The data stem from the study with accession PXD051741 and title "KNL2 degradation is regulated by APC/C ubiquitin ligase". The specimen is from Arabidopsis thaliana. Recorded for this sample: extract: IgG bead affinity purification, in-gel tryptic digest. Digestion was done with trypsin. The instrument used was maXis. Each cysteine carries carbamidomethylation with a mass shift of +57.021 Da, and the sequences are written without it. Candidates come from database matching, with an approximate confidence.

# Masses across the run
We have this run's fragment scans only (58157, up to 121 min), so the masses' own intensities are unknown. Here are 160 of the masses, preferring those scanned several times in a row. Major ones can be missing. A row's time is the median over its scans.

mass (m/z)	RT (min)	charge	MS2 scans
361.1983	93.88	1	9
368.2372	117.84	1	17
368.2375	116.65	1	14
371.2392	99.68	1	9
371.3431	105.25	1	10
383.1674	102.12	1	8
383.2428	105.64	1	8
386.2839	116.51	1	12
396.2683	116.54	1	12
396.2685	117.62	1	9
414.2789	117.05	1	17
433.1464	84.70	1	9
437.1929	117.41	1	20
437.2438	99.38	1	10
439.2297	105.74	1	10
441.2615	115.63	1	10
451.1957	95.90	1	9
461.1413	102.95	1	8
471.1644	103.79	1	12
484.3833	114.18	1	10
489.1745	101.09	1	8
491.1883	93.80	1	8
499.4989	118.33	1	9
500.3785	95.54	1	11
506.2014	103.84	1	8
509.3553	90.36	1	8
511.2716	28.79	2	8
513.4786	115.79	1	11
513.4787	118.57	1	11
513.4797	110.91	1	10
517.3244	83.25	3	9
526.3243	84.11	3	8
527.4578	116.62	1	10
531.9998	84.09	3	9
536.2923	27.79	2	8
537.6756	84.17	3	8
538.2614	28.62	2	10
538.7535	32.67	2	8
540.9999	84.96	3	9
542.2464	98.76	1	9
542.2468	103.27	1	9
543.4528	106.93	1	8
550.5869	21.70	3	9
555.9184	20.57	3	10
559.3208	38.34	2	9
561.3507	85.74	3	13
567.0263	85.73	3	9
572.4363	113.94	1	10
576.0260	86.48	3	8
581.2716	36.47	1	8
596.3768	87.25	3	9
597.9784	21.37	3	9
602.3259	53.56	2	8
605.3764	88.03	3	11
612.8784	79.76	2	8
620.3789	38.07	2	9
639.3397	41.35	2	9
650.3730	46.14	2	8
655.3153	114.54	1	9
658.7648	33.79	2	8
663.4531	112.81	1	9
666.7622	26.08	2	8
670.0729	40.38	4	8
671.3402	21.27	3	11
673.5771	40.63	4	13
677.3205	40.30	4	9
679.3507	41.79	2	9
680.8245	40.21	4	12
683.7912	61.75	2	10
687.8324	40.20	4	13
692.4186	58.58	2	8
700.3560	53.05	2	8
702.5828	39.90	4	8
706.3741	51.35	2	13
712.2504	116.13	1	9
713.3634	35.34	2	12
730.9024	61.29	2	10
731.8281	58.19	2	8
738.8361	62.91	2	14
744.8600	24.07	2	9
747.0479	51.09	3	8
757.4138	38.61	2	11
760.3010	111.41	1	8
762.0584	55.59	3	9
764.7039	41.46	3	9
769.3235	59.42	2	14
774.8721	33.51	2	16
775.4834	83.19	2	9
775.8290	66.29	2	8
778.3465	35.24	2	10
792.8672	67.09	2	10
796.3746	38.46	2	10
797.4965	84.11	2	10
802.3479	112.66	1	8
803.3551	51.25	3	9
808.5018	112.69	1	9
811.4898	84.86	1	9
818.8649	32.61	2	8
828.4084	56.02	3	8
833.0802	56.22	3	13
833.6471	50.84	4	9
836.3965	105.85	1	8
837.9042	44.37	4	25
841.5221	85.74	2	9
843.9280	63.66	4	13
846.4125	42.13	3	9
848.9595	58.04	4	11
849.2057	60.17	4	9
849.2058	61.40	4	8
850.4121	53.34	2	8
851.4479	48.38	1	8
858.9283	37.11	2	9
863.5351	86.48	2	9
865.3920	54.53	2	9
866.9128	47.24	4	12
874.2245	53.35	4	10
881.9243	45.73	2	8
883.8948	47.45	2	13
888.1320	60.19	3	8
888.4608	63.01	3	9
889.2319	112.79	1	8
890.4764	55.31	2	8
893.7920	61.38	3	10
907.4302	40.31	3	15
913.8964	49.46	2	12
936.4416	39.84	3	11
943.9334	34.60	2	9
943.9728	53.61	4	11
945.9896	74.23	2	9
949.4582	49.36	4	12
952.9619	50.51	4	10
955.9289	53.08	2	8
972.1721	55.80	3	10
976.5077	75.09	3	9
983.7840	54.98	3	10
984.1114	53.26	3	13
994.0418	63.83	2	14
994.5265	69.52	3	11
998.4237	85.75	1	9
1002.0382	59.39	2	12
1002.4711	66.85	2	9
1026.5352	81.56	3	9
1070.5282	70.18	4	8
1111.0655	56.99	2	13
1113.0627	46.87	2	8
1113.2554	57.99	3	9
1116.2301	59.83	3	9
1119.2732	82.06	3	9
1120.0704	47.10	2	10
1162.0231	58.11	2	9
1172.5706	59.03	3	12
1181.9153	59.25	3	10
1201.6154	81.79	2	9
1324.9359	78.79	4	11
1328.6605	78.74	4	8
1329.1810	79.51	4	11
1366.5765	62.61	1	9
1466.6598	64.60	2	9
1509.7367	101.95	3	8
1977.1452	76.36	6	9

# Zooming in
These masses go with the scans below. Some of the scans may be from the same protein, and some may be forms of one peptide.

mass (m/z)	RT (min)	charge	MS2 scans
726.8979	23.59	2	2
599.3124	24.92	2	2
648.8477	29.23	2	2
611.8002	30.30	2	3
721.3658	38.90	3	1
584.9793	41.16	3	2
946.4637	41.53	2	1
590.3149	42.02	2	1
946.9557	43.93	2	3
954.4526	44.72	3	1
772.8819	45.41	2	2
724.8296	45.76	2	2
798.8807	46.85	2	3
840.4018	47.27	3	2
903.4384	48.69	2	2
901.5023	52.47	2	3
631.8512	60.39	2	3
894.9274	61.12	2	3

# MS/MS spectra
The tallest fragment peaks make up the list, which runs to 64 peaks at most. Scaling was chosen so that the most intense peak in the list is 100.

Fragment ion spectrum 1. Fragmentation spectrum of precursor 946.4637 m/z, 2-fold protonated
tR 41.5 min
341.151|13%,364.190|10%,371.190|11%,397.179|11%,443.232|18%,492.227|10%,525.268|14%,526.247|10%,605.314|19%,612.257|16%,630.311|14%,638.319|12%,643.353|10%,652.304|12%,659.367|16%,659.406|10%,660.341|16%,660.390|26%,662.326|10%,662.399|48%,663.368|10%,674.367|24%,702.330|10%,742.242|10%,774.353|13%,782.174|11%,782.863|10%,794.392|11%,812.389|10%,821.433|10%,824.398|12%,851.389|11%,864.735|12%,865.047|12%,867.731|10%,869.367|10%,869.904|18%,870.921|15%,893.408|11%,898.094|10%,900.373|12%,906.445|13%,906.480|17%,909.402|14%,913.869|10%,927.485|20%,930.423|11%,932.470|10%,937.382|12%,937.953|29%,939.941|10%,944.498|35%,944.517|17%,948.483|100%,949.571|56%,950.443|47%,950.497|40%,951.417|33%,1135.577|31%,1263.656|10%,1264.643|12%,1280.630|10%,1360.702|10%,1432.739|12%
Shortlist: {"NETNGLQTQISTLETDK": "probable, 90%"}
Marked peaks:
- y(4), 492.227
- y(5), 605.314
- y(8), 906.480
- y(10), 1135.577
- y(11), 1263.656
- b(6)-NH3, 612.257
- prec-NH3++, 937.953

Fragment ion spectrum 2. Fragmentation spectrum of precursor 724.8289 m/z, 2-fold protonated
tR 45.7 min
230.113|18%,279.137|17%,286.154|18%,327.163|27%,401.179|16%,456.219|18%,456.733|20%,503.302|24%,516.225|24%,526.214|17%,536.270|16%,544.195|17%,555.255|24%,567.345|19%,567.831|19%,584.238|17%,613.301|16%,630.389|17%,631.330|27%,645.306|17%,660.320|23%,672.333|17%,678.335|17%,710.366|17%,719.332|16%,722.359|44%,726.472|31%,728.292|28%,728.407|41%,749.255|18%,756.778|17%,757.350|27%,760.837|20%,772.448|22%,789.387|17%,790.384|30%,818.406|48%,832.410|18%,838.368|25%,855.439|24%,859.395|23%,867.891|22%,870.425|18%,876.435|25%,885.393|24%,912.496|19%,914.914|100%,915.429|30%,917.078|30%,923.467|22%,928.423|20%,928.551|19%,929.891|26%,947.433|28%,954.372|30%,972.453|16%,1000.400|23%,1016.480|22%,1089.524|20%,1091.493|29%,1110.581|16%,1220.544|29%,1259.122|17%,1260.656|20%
Shortlist: {"DLESGEADEWGIK": "probable, 90%"}
Marked peaks:
- y(4), 503.302
- y(7), 818.406
- y(8), 947.433
- y(10), 1091.493
- y(11), 1220.544

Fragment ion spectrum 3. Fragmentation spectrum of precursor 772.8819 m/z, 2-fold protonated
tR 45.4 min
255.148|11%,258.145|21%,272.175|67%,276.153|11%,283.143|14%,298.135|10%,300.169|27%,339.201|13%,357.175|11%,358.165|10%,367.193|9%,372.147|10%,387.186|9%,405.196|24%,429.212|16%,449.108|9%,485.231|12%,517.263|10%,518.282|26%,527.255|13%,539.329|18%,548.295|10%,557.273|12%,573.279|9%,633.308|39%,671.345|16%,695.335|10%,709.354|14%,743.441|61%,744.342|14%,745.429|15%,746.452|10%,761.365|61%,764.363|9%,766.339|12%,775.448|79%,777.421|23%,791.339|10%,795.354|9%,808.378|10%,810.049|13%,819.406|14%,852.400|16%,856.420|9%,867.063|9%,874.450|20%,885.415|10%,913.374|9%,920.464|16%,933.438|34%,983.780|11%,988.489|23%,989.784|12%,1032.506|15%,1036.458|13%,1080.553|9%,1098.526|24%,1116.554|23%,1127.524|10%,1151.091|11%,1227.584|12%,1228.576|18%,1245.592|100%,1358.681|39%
Shortlist: {"WLEQNLQDIEEK": "secure, 99%"}
Marked peaks:
- y(2), 276.153
- y(3), 405.196
- y(4), 518.282
- y(5), 633.308
- y(6), 761.365
- y(7), 874.450
- y(8), 988.489
- y(9), 1116.554
- y(10), 1245.592
- y(11), 1358.681
- b(2), 300.169
- b(3), 429.212
- b(4), 557.273
- y(2)-H2O, 258.145
- y(3)-H2O, 387.186
- y(6)-NH3, 744.342
- y(9)-H2O, 1098.526
- y(10)-H2O, 1227.584
- y(10)-NH3, 1228.576
- a(2), 272.175
- prec-NH3++, 764.363
- internal-LQD, 357.175
- internal-LEQN, 485.231

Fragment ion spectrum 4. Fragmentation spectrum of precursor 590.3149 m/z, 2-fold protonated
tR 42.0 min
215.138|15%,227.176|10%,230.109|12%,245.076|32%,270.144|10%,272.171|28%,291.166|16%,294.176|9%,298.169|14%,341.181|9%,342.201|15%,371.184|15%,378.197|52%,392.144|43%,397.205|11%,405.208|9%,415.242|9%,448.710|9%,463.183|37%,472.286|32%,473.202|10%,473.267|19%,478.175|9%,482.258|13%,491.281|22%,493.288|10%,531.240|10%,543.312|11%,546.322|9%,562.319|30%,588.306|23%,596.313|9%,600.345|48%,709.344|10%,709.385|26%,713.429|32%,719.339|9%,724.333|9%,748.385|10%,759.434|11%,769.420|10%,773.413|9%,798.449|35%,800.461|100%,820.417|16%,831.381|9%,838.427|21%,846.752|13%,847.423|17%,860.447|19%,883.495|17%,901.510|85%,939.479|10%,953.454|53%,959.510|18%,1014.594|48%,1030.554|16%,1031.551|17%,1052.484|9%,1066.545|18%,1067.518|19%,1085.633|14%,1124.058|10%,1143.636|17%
Shortlist: {"LIDEFALSGSK": "secure, 99%"}
Marked peaks:
- y(3), 291.166
- y(4), 378.197
- y(5), 491.281
- y(6), 562.319
- y(7), 709.385
- y(8), 838.427
- y(9), 953.454
- y(10), 1066.545
- b(2), 227.176
- b(3), 342.201
- y(5)-H2O, 473.267
- y(8)-H2O, 820.417
- internal-DEF, 392.144
- internal-DEFA, 463.183

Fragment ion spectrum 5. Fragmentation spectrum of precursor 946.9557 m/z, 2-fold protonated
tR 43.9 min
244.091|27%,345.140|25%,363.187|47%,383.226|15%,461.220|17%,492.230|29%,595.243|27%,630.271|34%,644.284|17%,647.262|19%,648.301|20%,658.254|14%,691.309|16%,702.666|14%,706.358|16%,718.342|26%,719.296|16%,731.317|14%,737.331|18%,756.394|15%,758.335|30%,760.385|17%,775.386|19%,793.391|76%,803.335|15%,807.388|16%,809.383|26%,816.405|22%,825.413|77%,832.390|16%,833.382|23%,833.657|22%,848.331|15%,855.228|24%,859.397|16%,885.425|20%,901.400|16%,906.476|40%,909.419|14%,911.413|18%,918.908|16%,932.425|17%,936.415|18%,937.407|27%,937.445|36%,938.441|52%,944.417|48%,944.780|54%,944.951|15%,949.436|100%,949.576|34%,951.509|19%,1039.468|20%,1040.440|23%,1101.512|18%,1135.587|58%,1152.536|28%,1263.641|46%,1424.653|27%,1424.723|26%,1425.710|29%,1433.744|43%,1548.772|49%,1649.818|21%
Compared with scan 1, the neutral mass is about 0.98 Da heavier. Recurring here: scan 1's y(4), y(8), y(10) and y(11).
Shortlist: {"NETN[Deamidated]GLQTQISTLETDK": "secure, 99%"}
Marked peaks:
- y(3), 363.187
- y(4), 492.230
- y(6), 706.358
- y(7), 793.391
- y(8), 906.476
- y(10), 1135.587
- y(11), 1263.641
- y(13), 1433.744
- y(14), 1548.772
- y(15), 1649.818
- y(15)++, 825.413
- b(2), 244.091
- b(3), 345.140
- b(6), 630.271
- b(7), 758.335
- y(7)-H2O, 775.386
- y(15)-H2O++, 816.405
- prec-NH3++, 938.441

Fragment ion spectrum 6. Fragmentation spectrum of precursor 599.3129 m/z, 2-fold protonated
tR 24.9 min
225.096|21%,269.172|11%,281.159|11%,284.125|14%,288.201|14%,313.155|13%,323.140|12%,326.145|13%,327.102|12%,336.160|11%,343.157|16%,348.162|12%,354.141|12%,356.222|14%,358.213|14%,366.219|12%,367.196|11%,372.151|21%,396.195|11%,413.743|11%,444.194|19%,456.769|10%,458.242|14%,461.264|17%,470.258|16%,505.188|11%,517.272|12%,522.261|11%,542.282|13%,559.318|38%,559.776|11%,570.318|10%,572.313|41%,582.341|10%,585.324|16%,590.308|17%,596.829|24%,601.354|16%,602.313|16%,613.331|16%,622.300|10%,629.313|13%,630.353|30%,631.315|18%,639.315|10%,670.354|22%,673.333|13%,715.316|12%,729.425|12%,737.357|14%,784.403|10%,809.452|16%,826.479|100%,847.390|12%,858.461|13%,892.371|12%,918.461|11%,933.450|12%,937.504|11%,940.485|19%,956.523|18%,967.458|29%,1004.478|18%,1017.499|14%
Shortlist: {"QNEPVAPSSLR": "secure, 99%"}
Marked peaks:
- y(2), 288.201
- y(5), 559.318
- y(6), 630.353
- y(7), 729.425
- y(8), 826.479
- y(8)++, 413.743
- b(3), 372.151
- b(6), 639.315
- y(3)-NH3, 358.213
- y(6)-NH3, 613.331
- y(8)-NH3, 809.452
- y(9)-H2O, 937.504
- b(2)-H2O, 225.096
- b(3)-H2O, 354.141
- prec-H2O++, 590.308

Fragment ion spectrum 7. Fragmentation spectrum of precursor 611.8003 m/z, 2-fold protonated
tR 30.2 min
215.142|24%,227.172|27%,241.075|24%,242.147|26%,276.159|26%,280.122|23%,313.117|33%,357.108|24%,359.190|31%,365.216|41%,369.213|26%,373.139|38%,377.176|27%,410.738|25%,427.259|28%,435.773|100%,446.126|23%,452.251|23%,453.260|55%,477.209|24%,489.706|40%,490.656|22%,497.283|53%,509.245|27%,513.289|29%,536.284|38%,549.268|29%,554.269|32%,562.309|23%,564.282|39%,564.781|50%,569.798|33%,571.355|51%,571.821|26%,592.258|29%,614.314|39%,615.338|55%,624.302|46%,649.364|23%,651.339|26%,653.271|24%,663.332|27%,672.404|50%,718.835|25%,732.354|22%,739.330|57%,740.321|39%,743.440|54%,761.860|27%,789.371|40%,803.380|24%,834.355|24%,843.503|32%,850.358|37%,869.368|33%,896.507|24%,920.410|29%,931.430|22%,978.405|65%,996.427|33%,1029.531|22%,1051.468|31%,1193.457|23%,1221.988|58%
Shortlist: {"LLQEDGDSFAK": "secure, 99%"}
Marked peaks:
- y(3), 365.216
- y(4), 452.251
- y(6), 624.302
- y(7), 739.330
- y(9), 996.427
- b(2), 227.172
- y(5)-H2O, 549.268
- y(8)-H2O, 850.358
- y(9)-H2O, 978.405
- y(9)-H2O++, 489.706

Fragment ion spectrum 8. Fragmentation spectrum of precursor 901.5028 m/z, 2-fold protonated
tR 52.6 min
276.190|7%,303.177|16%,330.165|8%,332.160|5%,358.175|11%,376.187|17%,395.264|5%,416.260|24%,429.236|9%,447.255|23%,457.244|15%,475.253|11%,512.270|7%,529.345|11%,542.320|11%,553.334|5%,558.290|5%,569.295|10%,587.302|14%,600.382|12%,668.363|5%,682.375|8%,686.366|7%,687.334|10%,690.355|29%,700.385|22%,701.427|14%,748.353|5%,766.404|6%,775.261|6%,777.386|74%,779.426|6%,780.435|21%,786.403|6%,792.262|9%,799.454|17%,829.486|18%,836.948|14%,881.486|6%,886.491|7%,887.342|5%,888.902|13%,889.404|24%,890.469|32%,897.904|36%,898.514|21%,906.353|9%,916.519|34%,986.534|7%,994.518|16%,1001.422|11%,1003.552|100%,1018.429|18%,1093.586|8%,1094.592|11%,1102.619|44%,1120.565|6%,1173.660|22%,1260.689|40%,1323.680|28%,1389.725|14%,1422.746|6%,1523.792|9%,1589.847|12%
Shortlist: {"VISLESAVSSQTALIQR": "secure, 99%"}
Marked peaks:
- y(2), 303.177
- y(3), 416.260
- y(4), 529.345
- y(5), 600.382
- y(6), 701.427
- y(7), 829.486
- y(8), 916.519
- y(9), 1003.552
- y(10), 1102.619
- y(11), 1173.660
- y(12), 1260.689
- y(13), 1389.725
- y(15), 1589.847
- b(5), 542.320
- b(7), 700.385
- b(8), 799.454
- b(9), 886.491
- y(8)-H2O, 898.514
- y(13)-H2O++, 686.366
- b(4)-H2O, 395.264
- b(7)-H2O, 682.375
- internal-SLE, 330.165

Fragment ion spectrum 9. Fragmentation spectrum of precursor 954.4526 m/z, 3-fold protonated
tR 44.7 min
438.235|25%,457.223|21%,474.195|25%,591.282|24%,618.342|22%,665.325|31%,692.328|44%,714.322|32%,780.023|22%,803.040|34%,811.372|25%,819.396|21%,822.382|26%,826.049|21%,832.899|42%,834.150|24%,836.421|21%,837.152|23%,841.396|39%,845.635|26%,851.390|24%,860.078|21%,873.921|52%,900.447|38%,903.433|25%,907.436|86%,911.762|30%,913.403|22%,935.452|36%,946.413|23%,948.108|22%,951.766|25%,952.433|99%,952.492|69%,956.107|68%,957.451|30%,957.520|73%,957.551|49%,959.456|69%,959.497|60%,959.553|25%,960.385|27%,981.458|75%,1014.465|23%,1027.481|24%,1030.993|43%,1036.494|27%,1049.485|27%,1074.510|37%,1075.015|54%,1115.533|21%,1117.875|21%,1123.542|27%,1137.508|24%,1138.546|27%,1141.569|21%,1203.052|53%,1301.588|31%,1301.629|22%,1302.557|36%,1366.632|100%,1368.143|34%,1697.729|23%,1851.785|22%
Shortlist: {"LDDLEGASVNTN[Deamidated]GVFPSTNHSAISDTAK": "outside chance, 25%", "LDDLEGASVNTNGVFPSTN[Deamidated]HSAISDTAK": "outside chance, 20%"}
The peaks do not settle the modification site.
Marked peaks for the first candidate:
- y(17)++, 873.921
- y(19)++, 981.458
- y(20)++, 1030.993
- y(21)++, 1074.510
- y(23)++, 1138.546
- y(24)++, 1203.052
- b(4), 457.223
- b(7), 714.322
- b(9), 900.447
- b(10), 1014.465
- b(11), 1115.533
- y(21)++ iso1, 1075.015

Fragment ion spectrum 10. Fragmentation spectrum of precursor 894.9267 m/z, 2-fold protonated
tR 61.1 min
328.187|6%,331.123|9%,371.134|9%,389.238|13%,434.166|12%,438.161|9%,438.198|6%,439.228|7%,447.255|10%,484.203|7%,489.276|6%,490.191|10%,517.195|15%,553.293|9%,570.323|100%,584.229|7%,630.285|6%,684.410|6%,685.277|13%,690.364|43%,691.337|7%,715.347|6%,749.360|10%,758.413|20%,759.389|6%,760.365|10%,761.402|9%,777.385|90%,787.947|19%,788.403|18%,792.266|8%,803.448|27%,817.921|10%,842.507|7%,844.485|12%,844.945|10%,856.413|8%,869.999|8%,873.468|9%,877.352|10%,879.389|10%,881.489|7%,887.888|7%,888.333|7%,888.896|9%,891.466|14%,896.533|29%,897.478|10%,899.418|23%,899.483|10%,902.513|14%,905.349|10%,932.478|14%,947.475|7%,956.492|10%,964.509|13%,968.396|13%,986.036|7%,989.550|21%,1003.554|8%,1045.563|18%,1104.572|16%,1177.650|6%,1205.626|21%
Shortlist: {"[Gln->pyro-Glu]-QAASDQTDSVIDSVLEK": "uncertain, 45%", "[Gln->pyro-Glu]-QAASDQTDSVLDSVLEK": "uncertain, 45%"}
Leucine and isoleucine cannot be told apart here.
Marked peaks for the first candidate:
- y(3), 389.238
- y(6), 690.364
- y(7), 803.448
- y(8), 902.513
- y(9), 989.550
- y(10), 1104.572
- y(11), 1205.626
- b(6), 584.229
- b(7), 685.277
- b(5)-H2O, 438.161
- b(10)-H2O, 968.396
- internal-VID, 328.187
- internal-SDQ, 331.123

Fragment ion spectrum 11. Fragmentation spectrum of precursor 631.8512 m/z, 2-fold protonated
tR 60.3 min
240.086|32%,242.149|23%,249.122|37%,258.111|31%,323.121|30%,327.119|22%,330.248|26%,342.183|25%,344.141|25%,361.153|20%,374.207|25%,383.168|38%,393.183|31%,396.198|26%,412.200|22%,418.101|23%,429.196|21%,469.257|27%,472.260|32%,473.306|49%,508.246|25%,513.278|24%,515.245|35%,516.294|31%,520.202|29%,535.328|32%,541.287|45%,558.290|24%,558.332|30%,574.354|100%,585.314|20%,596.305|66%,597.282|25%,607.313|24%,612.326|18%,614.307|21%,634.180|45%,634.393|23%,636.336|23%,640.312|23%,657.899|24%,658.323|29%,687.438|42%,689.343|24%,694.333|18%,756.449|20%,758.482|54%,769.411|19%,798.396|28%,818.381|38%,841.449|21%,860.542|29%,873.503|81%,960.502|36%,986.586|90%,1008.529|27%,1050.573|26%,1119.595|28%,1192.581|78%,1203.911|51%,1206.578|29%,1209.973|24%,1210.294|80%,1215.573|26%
Shortlist: {"FELDAITNVLK": "favoured, 70%", "FELDALTNVLK": "outside chance, 30%"}
Leucine and isoleucine cannot be told apart here.
Marked peaks for the first candidate:
- y(4), 473.306
- y(5), 574.354
- y(6), 687.438
- y(7), 758.482
- y(8), 873.503
- y(9), 986.586
- b(6), 689.343
- a(2), 249.122
- internal-ELDA, 429.196

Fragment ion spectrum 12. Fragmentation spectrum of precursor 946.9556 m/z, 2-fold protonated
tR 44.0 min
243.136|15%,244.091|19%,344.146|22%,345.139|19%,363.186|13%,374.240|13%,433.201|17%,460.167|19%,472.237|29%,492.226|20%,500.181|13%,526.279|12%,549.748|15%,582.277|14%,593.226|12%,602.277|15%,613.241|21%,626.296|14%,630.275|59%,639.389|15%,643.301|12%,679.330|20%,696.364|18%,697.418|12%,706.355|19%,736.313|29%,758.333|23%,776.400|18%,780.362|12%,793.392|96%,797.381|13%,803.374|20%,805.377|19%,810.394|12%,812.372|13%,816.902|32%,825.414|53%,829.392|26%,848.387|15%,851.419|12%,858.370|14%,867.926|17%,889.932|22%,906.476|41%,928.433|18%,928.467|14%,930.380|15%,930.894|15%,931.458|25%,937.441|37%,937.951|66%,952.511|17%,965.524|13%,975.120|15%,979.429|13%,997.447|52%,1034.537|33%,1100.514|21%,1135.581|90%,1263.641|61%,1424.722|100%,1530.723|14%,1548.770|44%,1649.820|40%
The same precursor as scan 5 and at about the same time. Recurring here: that scan's y(6), y(7), y(8), y(10), y(11), y(14), y(15) and y(15)++.
Shortlist: {"NETN[Deamidated]GLQTQISTLETDK": "secure, 99%"}
Marked peaks:
- y(3), 363.186
- y(4), 492.226
- y(6), 706.355
- y(7), 793.392
- y(8), 906.476
- y(9), 1034.537
- y(10), 1135.581
- y(11), 1263.641
- y(14), 1548.770
- y(15), 1649.820
- y(15)++, 825.414
- y(16)++, 889.932
- b(2), 244.091
- b(3), 345.139
- b(4), 460.167
- b(6), 630.275
- b(7), 758.333
- b(10), 1100.514
- b(14), 1530.723
- y(15)-NH3++, 816.902
- b(6)-NH3, 613.241
- a(6), 602.277
- prec-H2O++, 937.951

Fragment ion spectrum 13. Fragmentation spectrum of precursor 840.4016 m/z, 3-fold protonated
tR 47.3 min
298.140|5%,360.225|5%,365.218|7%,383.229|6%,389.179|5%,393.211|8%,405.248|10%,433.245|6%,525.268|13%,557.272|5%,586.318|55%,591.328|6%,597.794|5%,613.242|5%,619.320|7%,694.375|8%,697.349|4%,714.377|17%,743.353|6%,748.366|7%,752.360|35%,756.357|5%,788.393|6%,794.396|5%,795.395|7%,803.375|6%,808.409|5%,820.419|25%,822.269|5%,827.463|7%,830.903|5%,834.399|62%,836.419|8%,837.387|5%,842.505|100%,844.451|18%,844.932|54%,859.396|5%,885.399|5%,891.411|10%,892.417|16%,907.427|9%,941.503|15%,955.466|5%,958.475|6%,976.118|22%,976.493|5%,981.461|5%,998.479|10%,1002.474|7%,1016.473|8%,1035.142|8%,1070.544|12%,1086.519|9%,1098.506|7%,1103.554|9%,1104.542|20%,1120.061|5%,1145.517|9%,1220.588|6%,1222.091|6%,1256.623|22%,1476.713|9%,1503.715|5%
Shortlist: {"NATIAEDSTIPSTNPDSVLESTEK": "uncertain, 60%"}
Marked peaks:
- y(10), 1104.542
- y(14), 1503.715
- y(14)++, 752.360
- b(10), 1016.473
- y(7)-NH3, 788.393
- y(10)-H2O, 1086.519
- y(14)-H2O++, 743.353
- b(9)-H2O, 885.399
- b(10)-H2O, 998.479
- prec-H2O+++, 834.399

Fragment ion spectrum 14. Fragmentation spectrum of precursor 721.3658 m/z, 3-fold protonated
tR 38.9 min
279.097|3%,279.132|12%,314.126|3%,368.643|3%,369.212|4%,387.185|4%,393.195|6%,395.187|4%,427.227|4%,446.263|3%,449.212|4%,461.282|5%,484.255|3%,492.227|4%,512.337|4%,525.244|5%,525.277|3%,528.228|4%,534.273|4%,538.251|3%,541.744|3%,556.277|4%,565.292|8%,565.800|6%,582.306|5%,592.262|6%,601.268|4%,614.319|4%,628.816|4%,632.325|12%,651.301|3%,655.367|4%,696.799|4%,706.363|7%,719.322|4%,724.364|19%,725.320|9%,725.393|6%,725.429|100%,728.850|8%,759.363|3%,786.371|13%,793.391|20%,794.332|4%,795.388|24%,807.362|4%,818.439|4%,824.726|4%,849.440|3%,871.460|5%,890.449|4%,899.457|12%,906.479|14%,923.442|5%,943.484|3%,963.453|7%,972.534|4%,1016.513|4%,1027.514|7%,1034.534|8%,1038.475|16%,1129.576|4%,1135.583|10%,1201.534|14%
Relative to scan 5, the neutral mass is about 269.18 Da heavier. Recurring here: that scan's y(4), y(6), y(7), y(8) and y(10). Shifted by that mass: scan 5's b(3) to 614.319 (b(5) here), b(6) to 899.457 (b(8) here), b(7) to 1027.514 (b(9) here).
Shortlist: {"LRNETN[Deamidated]GLQTQISTLETDK": "probable, 90%"}
Marked peaks:
- y(4), 492.227
- y(6), 706.363
- y(7), 793.391
- y(8), 906.479
- y(9), 1034.534
- y(10), 1135.583
- y(11)++, 632.325
- b(5), 614.319
- b(7), 786.371
- b(8), 899.457
- b(9), 1027.514
- b(11)++, 628.816
- y(9)-H2O, 1016.513
- b(10)-NH3++, 556.277
- a(8), 871.460
- internal-TN[Deamidated]GL, 387.185

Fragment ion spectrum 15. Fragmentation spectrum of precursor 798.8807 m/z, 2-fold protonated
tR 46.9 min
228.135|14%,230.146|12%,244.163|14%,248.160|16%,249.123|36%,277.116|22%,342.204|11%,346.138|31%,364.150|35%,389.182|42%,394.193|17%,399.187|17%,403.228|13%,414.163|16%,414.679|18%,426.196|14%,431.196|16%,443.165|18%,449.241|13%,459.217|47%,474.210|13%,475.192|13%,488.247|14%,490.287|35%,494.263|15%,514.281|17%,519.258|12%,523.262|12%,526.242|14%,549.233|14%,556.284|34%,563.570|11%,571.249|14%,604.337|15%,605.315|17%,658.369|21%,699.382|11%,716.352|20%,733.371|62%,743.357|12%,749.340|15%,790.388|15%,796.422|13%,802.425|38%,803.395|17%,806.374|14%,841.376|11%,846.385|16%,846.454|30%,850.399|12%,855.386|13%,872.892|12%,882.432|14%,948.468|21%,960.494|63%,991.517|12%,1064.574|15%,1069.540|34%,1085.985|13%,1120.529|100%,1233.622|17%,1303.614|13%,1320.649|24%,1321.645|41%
Shortlist: {"FESLCNIQDEITK": "secure, 99%"}
Marked peaks:
- y(2), 248.160
- y(4), 490.287
- y(5), 605.315
- y(6), 733.371
- y(7), 846.454
- y(8), 960.494
- y(9), 1120.529
- y(10), 1233.622
- y(11), 1320.649
- b(2), 277.116
- b(3), 364.150
- y(2)-H2O, 230.146
- y(6)-NH3, 716.352
- y(11)-NH3, 1303.614
- b(3)-H2O, 346.138
- b(4)-H2O, 459.217
- b(7)-H2O, 846.385
- a(2), 249.123
- internal-NI, 228.135

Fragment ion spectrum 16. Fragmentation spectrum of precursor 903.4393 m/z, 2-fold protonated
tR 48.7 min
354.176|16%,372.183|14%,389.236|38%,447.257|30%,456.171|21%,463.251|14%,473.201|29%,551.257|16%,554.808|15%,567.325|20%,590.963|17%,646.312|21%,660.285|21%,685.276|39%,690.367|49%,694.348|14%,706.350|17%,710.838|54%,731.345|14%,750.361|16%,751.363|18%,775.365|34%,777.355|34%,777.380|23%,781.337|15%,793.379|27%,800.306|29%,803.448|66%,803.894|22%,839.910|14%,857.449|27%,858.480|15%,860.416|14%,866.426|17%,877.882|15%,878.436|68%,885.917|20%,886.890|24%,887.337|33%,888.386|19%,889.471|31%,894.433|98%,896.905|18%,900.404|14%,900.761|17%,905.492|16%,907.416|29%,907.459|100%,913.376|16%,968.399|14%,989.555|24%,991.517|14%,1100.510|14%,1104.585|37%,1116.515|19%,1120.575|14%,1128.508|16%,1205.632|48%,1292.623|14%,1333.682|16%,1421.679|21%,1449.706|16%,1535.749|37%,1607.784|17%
Shortlist: {"QAASDQTDSVIDSVLEK": "uncertain, 50%", "QAASDQTDSVLDSVLEK": "uncertain, 50%"}
Leucine and isoleucine cannot be told apart here.
Marked peaks for the first candidate:
- y(3), 389.236
- y(6), 690.367
- y(7), 803.448
- y(9), 989.555
- y(10), 1104.585
- y(11), 1205.632
- y(12), 1333.682
- y(14), 1535.749
- y(15)++, 803.894
- b(5), 473.201
- b(11), 1116.515
- b(5)-NH3, 456.171
- b(7)-NH3, 685.276
- b(8)-NH3, 800.306
- b(9)-NH3, 887.337
- prec-H2O++, 894.433

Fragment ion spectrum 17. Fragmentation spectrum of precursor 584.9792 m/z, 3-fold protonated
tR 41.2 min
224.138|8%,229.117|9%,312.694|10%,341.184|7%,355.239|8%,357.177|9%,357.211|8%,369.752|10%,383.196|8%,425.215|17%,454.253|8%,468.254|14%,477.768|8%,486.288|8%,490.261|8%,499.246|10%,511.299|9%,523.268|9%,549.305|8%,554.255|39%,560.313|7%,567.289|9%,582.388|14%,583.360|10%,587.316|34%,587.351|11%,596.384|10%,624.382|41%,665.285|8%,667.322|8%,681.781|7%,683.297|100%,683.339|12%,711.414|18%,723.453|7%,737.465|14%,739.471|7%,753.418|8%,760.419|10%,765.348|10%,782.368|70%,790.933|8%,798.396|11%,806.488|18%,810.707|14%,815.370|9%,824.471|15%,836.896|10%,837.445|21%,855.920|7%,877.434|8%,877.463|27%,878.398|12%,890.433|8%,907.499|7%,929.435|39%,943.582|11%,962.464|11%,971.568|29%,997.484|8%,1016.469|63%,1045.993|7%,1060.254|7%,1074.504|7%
Shortlist: {"KRPELISFVEESYR": "secure, 99%"}
Marked peaks:
- y(3), 425.215
- y(4), 554.255
- y(5), 683.297
- y(6), 782.368
- y(7), 929.435
- y(8), 1016.469
- b(4), 511.299
- b(5), 624.382
- b(5)++, 312.694
- b(6), 737.465
- b(8), 971.568
- b(8)++, 486.288
- y(5)-H2O, 665.285
- y(6)-NH3, 765.348
- b(7)-H2O, 806.488
- a(5), 596.384
- internal-VE, 229.117

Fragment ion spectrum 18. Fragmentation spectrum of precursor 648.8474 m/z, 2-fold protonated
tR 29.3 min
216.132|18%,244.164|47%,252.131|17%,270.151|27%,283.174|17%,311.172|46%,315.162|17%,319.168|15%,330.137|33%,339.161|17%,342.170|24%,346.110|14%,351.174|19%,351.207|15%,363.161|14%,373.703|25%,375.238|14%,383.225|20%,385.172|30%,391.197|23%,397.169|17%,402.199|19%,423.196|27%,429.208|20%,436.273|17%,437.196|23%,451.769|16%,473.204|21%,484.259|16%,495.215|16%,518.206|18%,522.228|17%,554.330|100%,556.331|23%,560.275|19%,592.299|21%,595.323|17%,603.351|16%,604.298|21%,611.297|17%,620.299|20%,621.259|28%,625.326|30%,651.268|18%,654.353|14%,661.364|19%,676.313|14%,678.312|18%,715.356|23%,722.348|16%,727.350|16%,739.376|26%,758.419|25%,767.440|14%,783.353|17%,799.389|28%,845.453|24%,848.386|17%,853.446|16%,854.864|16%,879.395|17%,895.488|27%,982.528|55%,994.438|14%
Shortlist: {"SNISGANVPNVPK": "probable, 90%"}
Marked peaks:
- y(2), 244.164
- y(5), 554.330
- y(7), 767.440
- y(9), 895.488
- y(10), 982.528
- b(3), 315.162
- b(4), 402.199
- b(4)-NH3, 385.172
- internal-NVP, 311.172
- internal-SGAN, 330.137

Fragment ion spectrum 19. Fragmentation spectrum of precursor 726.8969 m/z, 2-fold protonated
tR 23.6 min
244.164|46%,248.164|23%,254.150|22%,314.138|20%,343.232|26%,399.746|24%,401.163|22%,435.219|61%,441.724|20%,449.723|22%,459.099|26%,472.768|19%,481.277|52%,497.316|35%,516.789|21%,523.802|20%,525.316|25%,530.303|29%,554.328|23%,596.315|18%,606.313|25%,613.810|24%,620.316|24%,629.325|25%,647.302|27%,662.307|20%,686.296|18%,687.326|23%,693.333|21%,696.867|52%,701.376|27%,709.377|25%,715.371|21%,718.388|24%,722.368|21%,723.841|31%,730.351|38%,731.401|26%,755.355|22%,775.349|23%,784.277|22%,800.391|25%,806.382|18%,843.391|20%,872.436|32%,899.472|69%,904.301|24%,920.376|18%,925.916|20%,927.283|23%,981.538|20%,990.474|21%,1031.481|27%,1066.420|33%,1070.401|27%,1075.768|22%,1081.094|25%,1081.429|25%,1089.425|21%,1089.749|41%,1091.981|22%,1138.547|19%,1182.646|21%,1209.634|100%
Shortlist: no reliable match

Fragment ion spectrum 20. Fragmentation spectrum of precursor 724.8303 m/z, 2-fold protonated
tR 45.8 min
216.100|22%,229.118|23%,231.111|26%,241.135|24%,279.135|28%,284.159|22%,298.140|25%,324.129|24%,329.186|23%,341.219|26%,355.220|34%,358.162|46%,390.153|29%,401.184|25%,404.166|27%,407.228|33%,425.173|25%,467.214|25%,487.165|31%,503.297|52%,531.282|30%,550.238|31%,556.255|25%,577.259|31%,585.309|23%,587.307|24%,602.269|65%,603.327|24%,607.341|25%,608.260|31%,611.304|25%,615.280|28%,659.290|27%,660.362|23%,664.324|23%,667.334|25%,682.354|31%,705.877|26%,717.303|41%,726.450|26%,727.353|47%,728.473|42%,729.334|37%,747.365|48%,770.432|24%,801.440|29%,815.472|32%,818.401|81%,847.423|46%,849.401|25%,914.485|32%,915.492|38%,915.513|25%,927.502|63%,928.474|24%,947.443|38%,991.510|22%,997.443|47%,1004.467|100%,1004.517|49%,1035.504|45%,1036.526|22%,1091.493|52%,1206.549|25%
The same precursor as scan 2 and at about the same time. Recurring here: that scan's y(4), y(7), y(8) and y(10).
Shortlist: {"DLESGEADEWGIK": "secure, 99%"}
Marked peaks:
- y(4), 503.297
- y(6), 747.365
- y(7), 818.401
- y(8), 947.443
- y(9), 1004.467
- y(10), 1091.493
- b(2), 229.118
- b(3), 358.162

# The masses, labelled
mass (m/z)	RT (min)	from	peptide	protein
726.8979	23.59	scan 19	no label	-
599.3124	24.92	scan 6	QNEPVAPSSLR	Ubiquitin carboxyl-terminal hydrolase-related protein (F4JCR3)
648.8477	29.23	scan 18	SNISGANVPNVPK	NET2D
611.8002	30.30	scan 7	LLQEDGDSFAK	NET2D
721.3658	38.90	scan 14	LRNETN[Deamidated]GLQTQISTLETDK	NET2D
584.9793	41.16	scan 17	KRPELISFVEESYR	NET2D
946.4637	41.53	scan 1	NETNGLQTQISTLETDK	NET2D
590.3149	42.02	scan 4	LIDEFALSGSK	NET2D
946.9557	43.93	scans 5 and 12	NETN[Deamidated]GLQTQISTLETDK	NET2D
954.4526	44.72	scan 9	LDDLEGASVNTN[Deamidated]GVFPSTNHSAISDTAK (only a guess)	Ubiquitin carboxyl-terminal hydrolase-related protein (F4JCR3), if the peptide is right
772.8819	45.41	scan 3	WLEQNLQDIEEK	NET2D
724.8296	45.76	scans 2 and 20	DLESGEADEWGIK	Ubiquitin carboxyl-terminal hydrolase-related protein (F4JCR3)
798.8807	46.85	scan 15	FESLCNIQDEITK	NET2D
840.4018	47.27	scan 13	NATIAEDSTIPSTNPDSVLESTEK (uncertain)	a variant or close relative of NET2D, if the peptide is right
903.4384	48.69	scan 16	QAASDQTDSVIDSVLEK (I or L uncertain)	NET2D
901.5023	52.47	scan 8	VISLESAVSSQTALIQR	NET2D
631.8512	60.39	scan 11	FELDAITNVLK (I or L uncertain)	Ubiquitin carboxyl-terminal hydrolase-related protein (F4JCR3)
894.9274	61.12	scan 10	[Gln->pyro-Glu]-QAASDQTDSVIDSVLEK (I or L uncertain)	NET2D

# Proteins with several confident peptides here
- Scans 1, 3, 4, 5, 7, 8, 10, 12, 14, 15, 16, 17 and 18: 10 peptides of Protein NETWORKED 2D (NET2D, F4IJK1). These scans cover residues 25-36, 43-53, 61-74, 123-135, 364-399, 565-581, 815-827 and 887-897 of its 947 residues. Scan 13 may belong here too.
- Scans 2, 6, 11 and 20: 3 peptides of Ubiquitin carboxyl-terminal hydrolase-related protein (At3g47910, F4JCR3). These scans cover residues 792-802, 827-839 and 1340-1350 of its 1607 residues. Scan 9 may belong here too.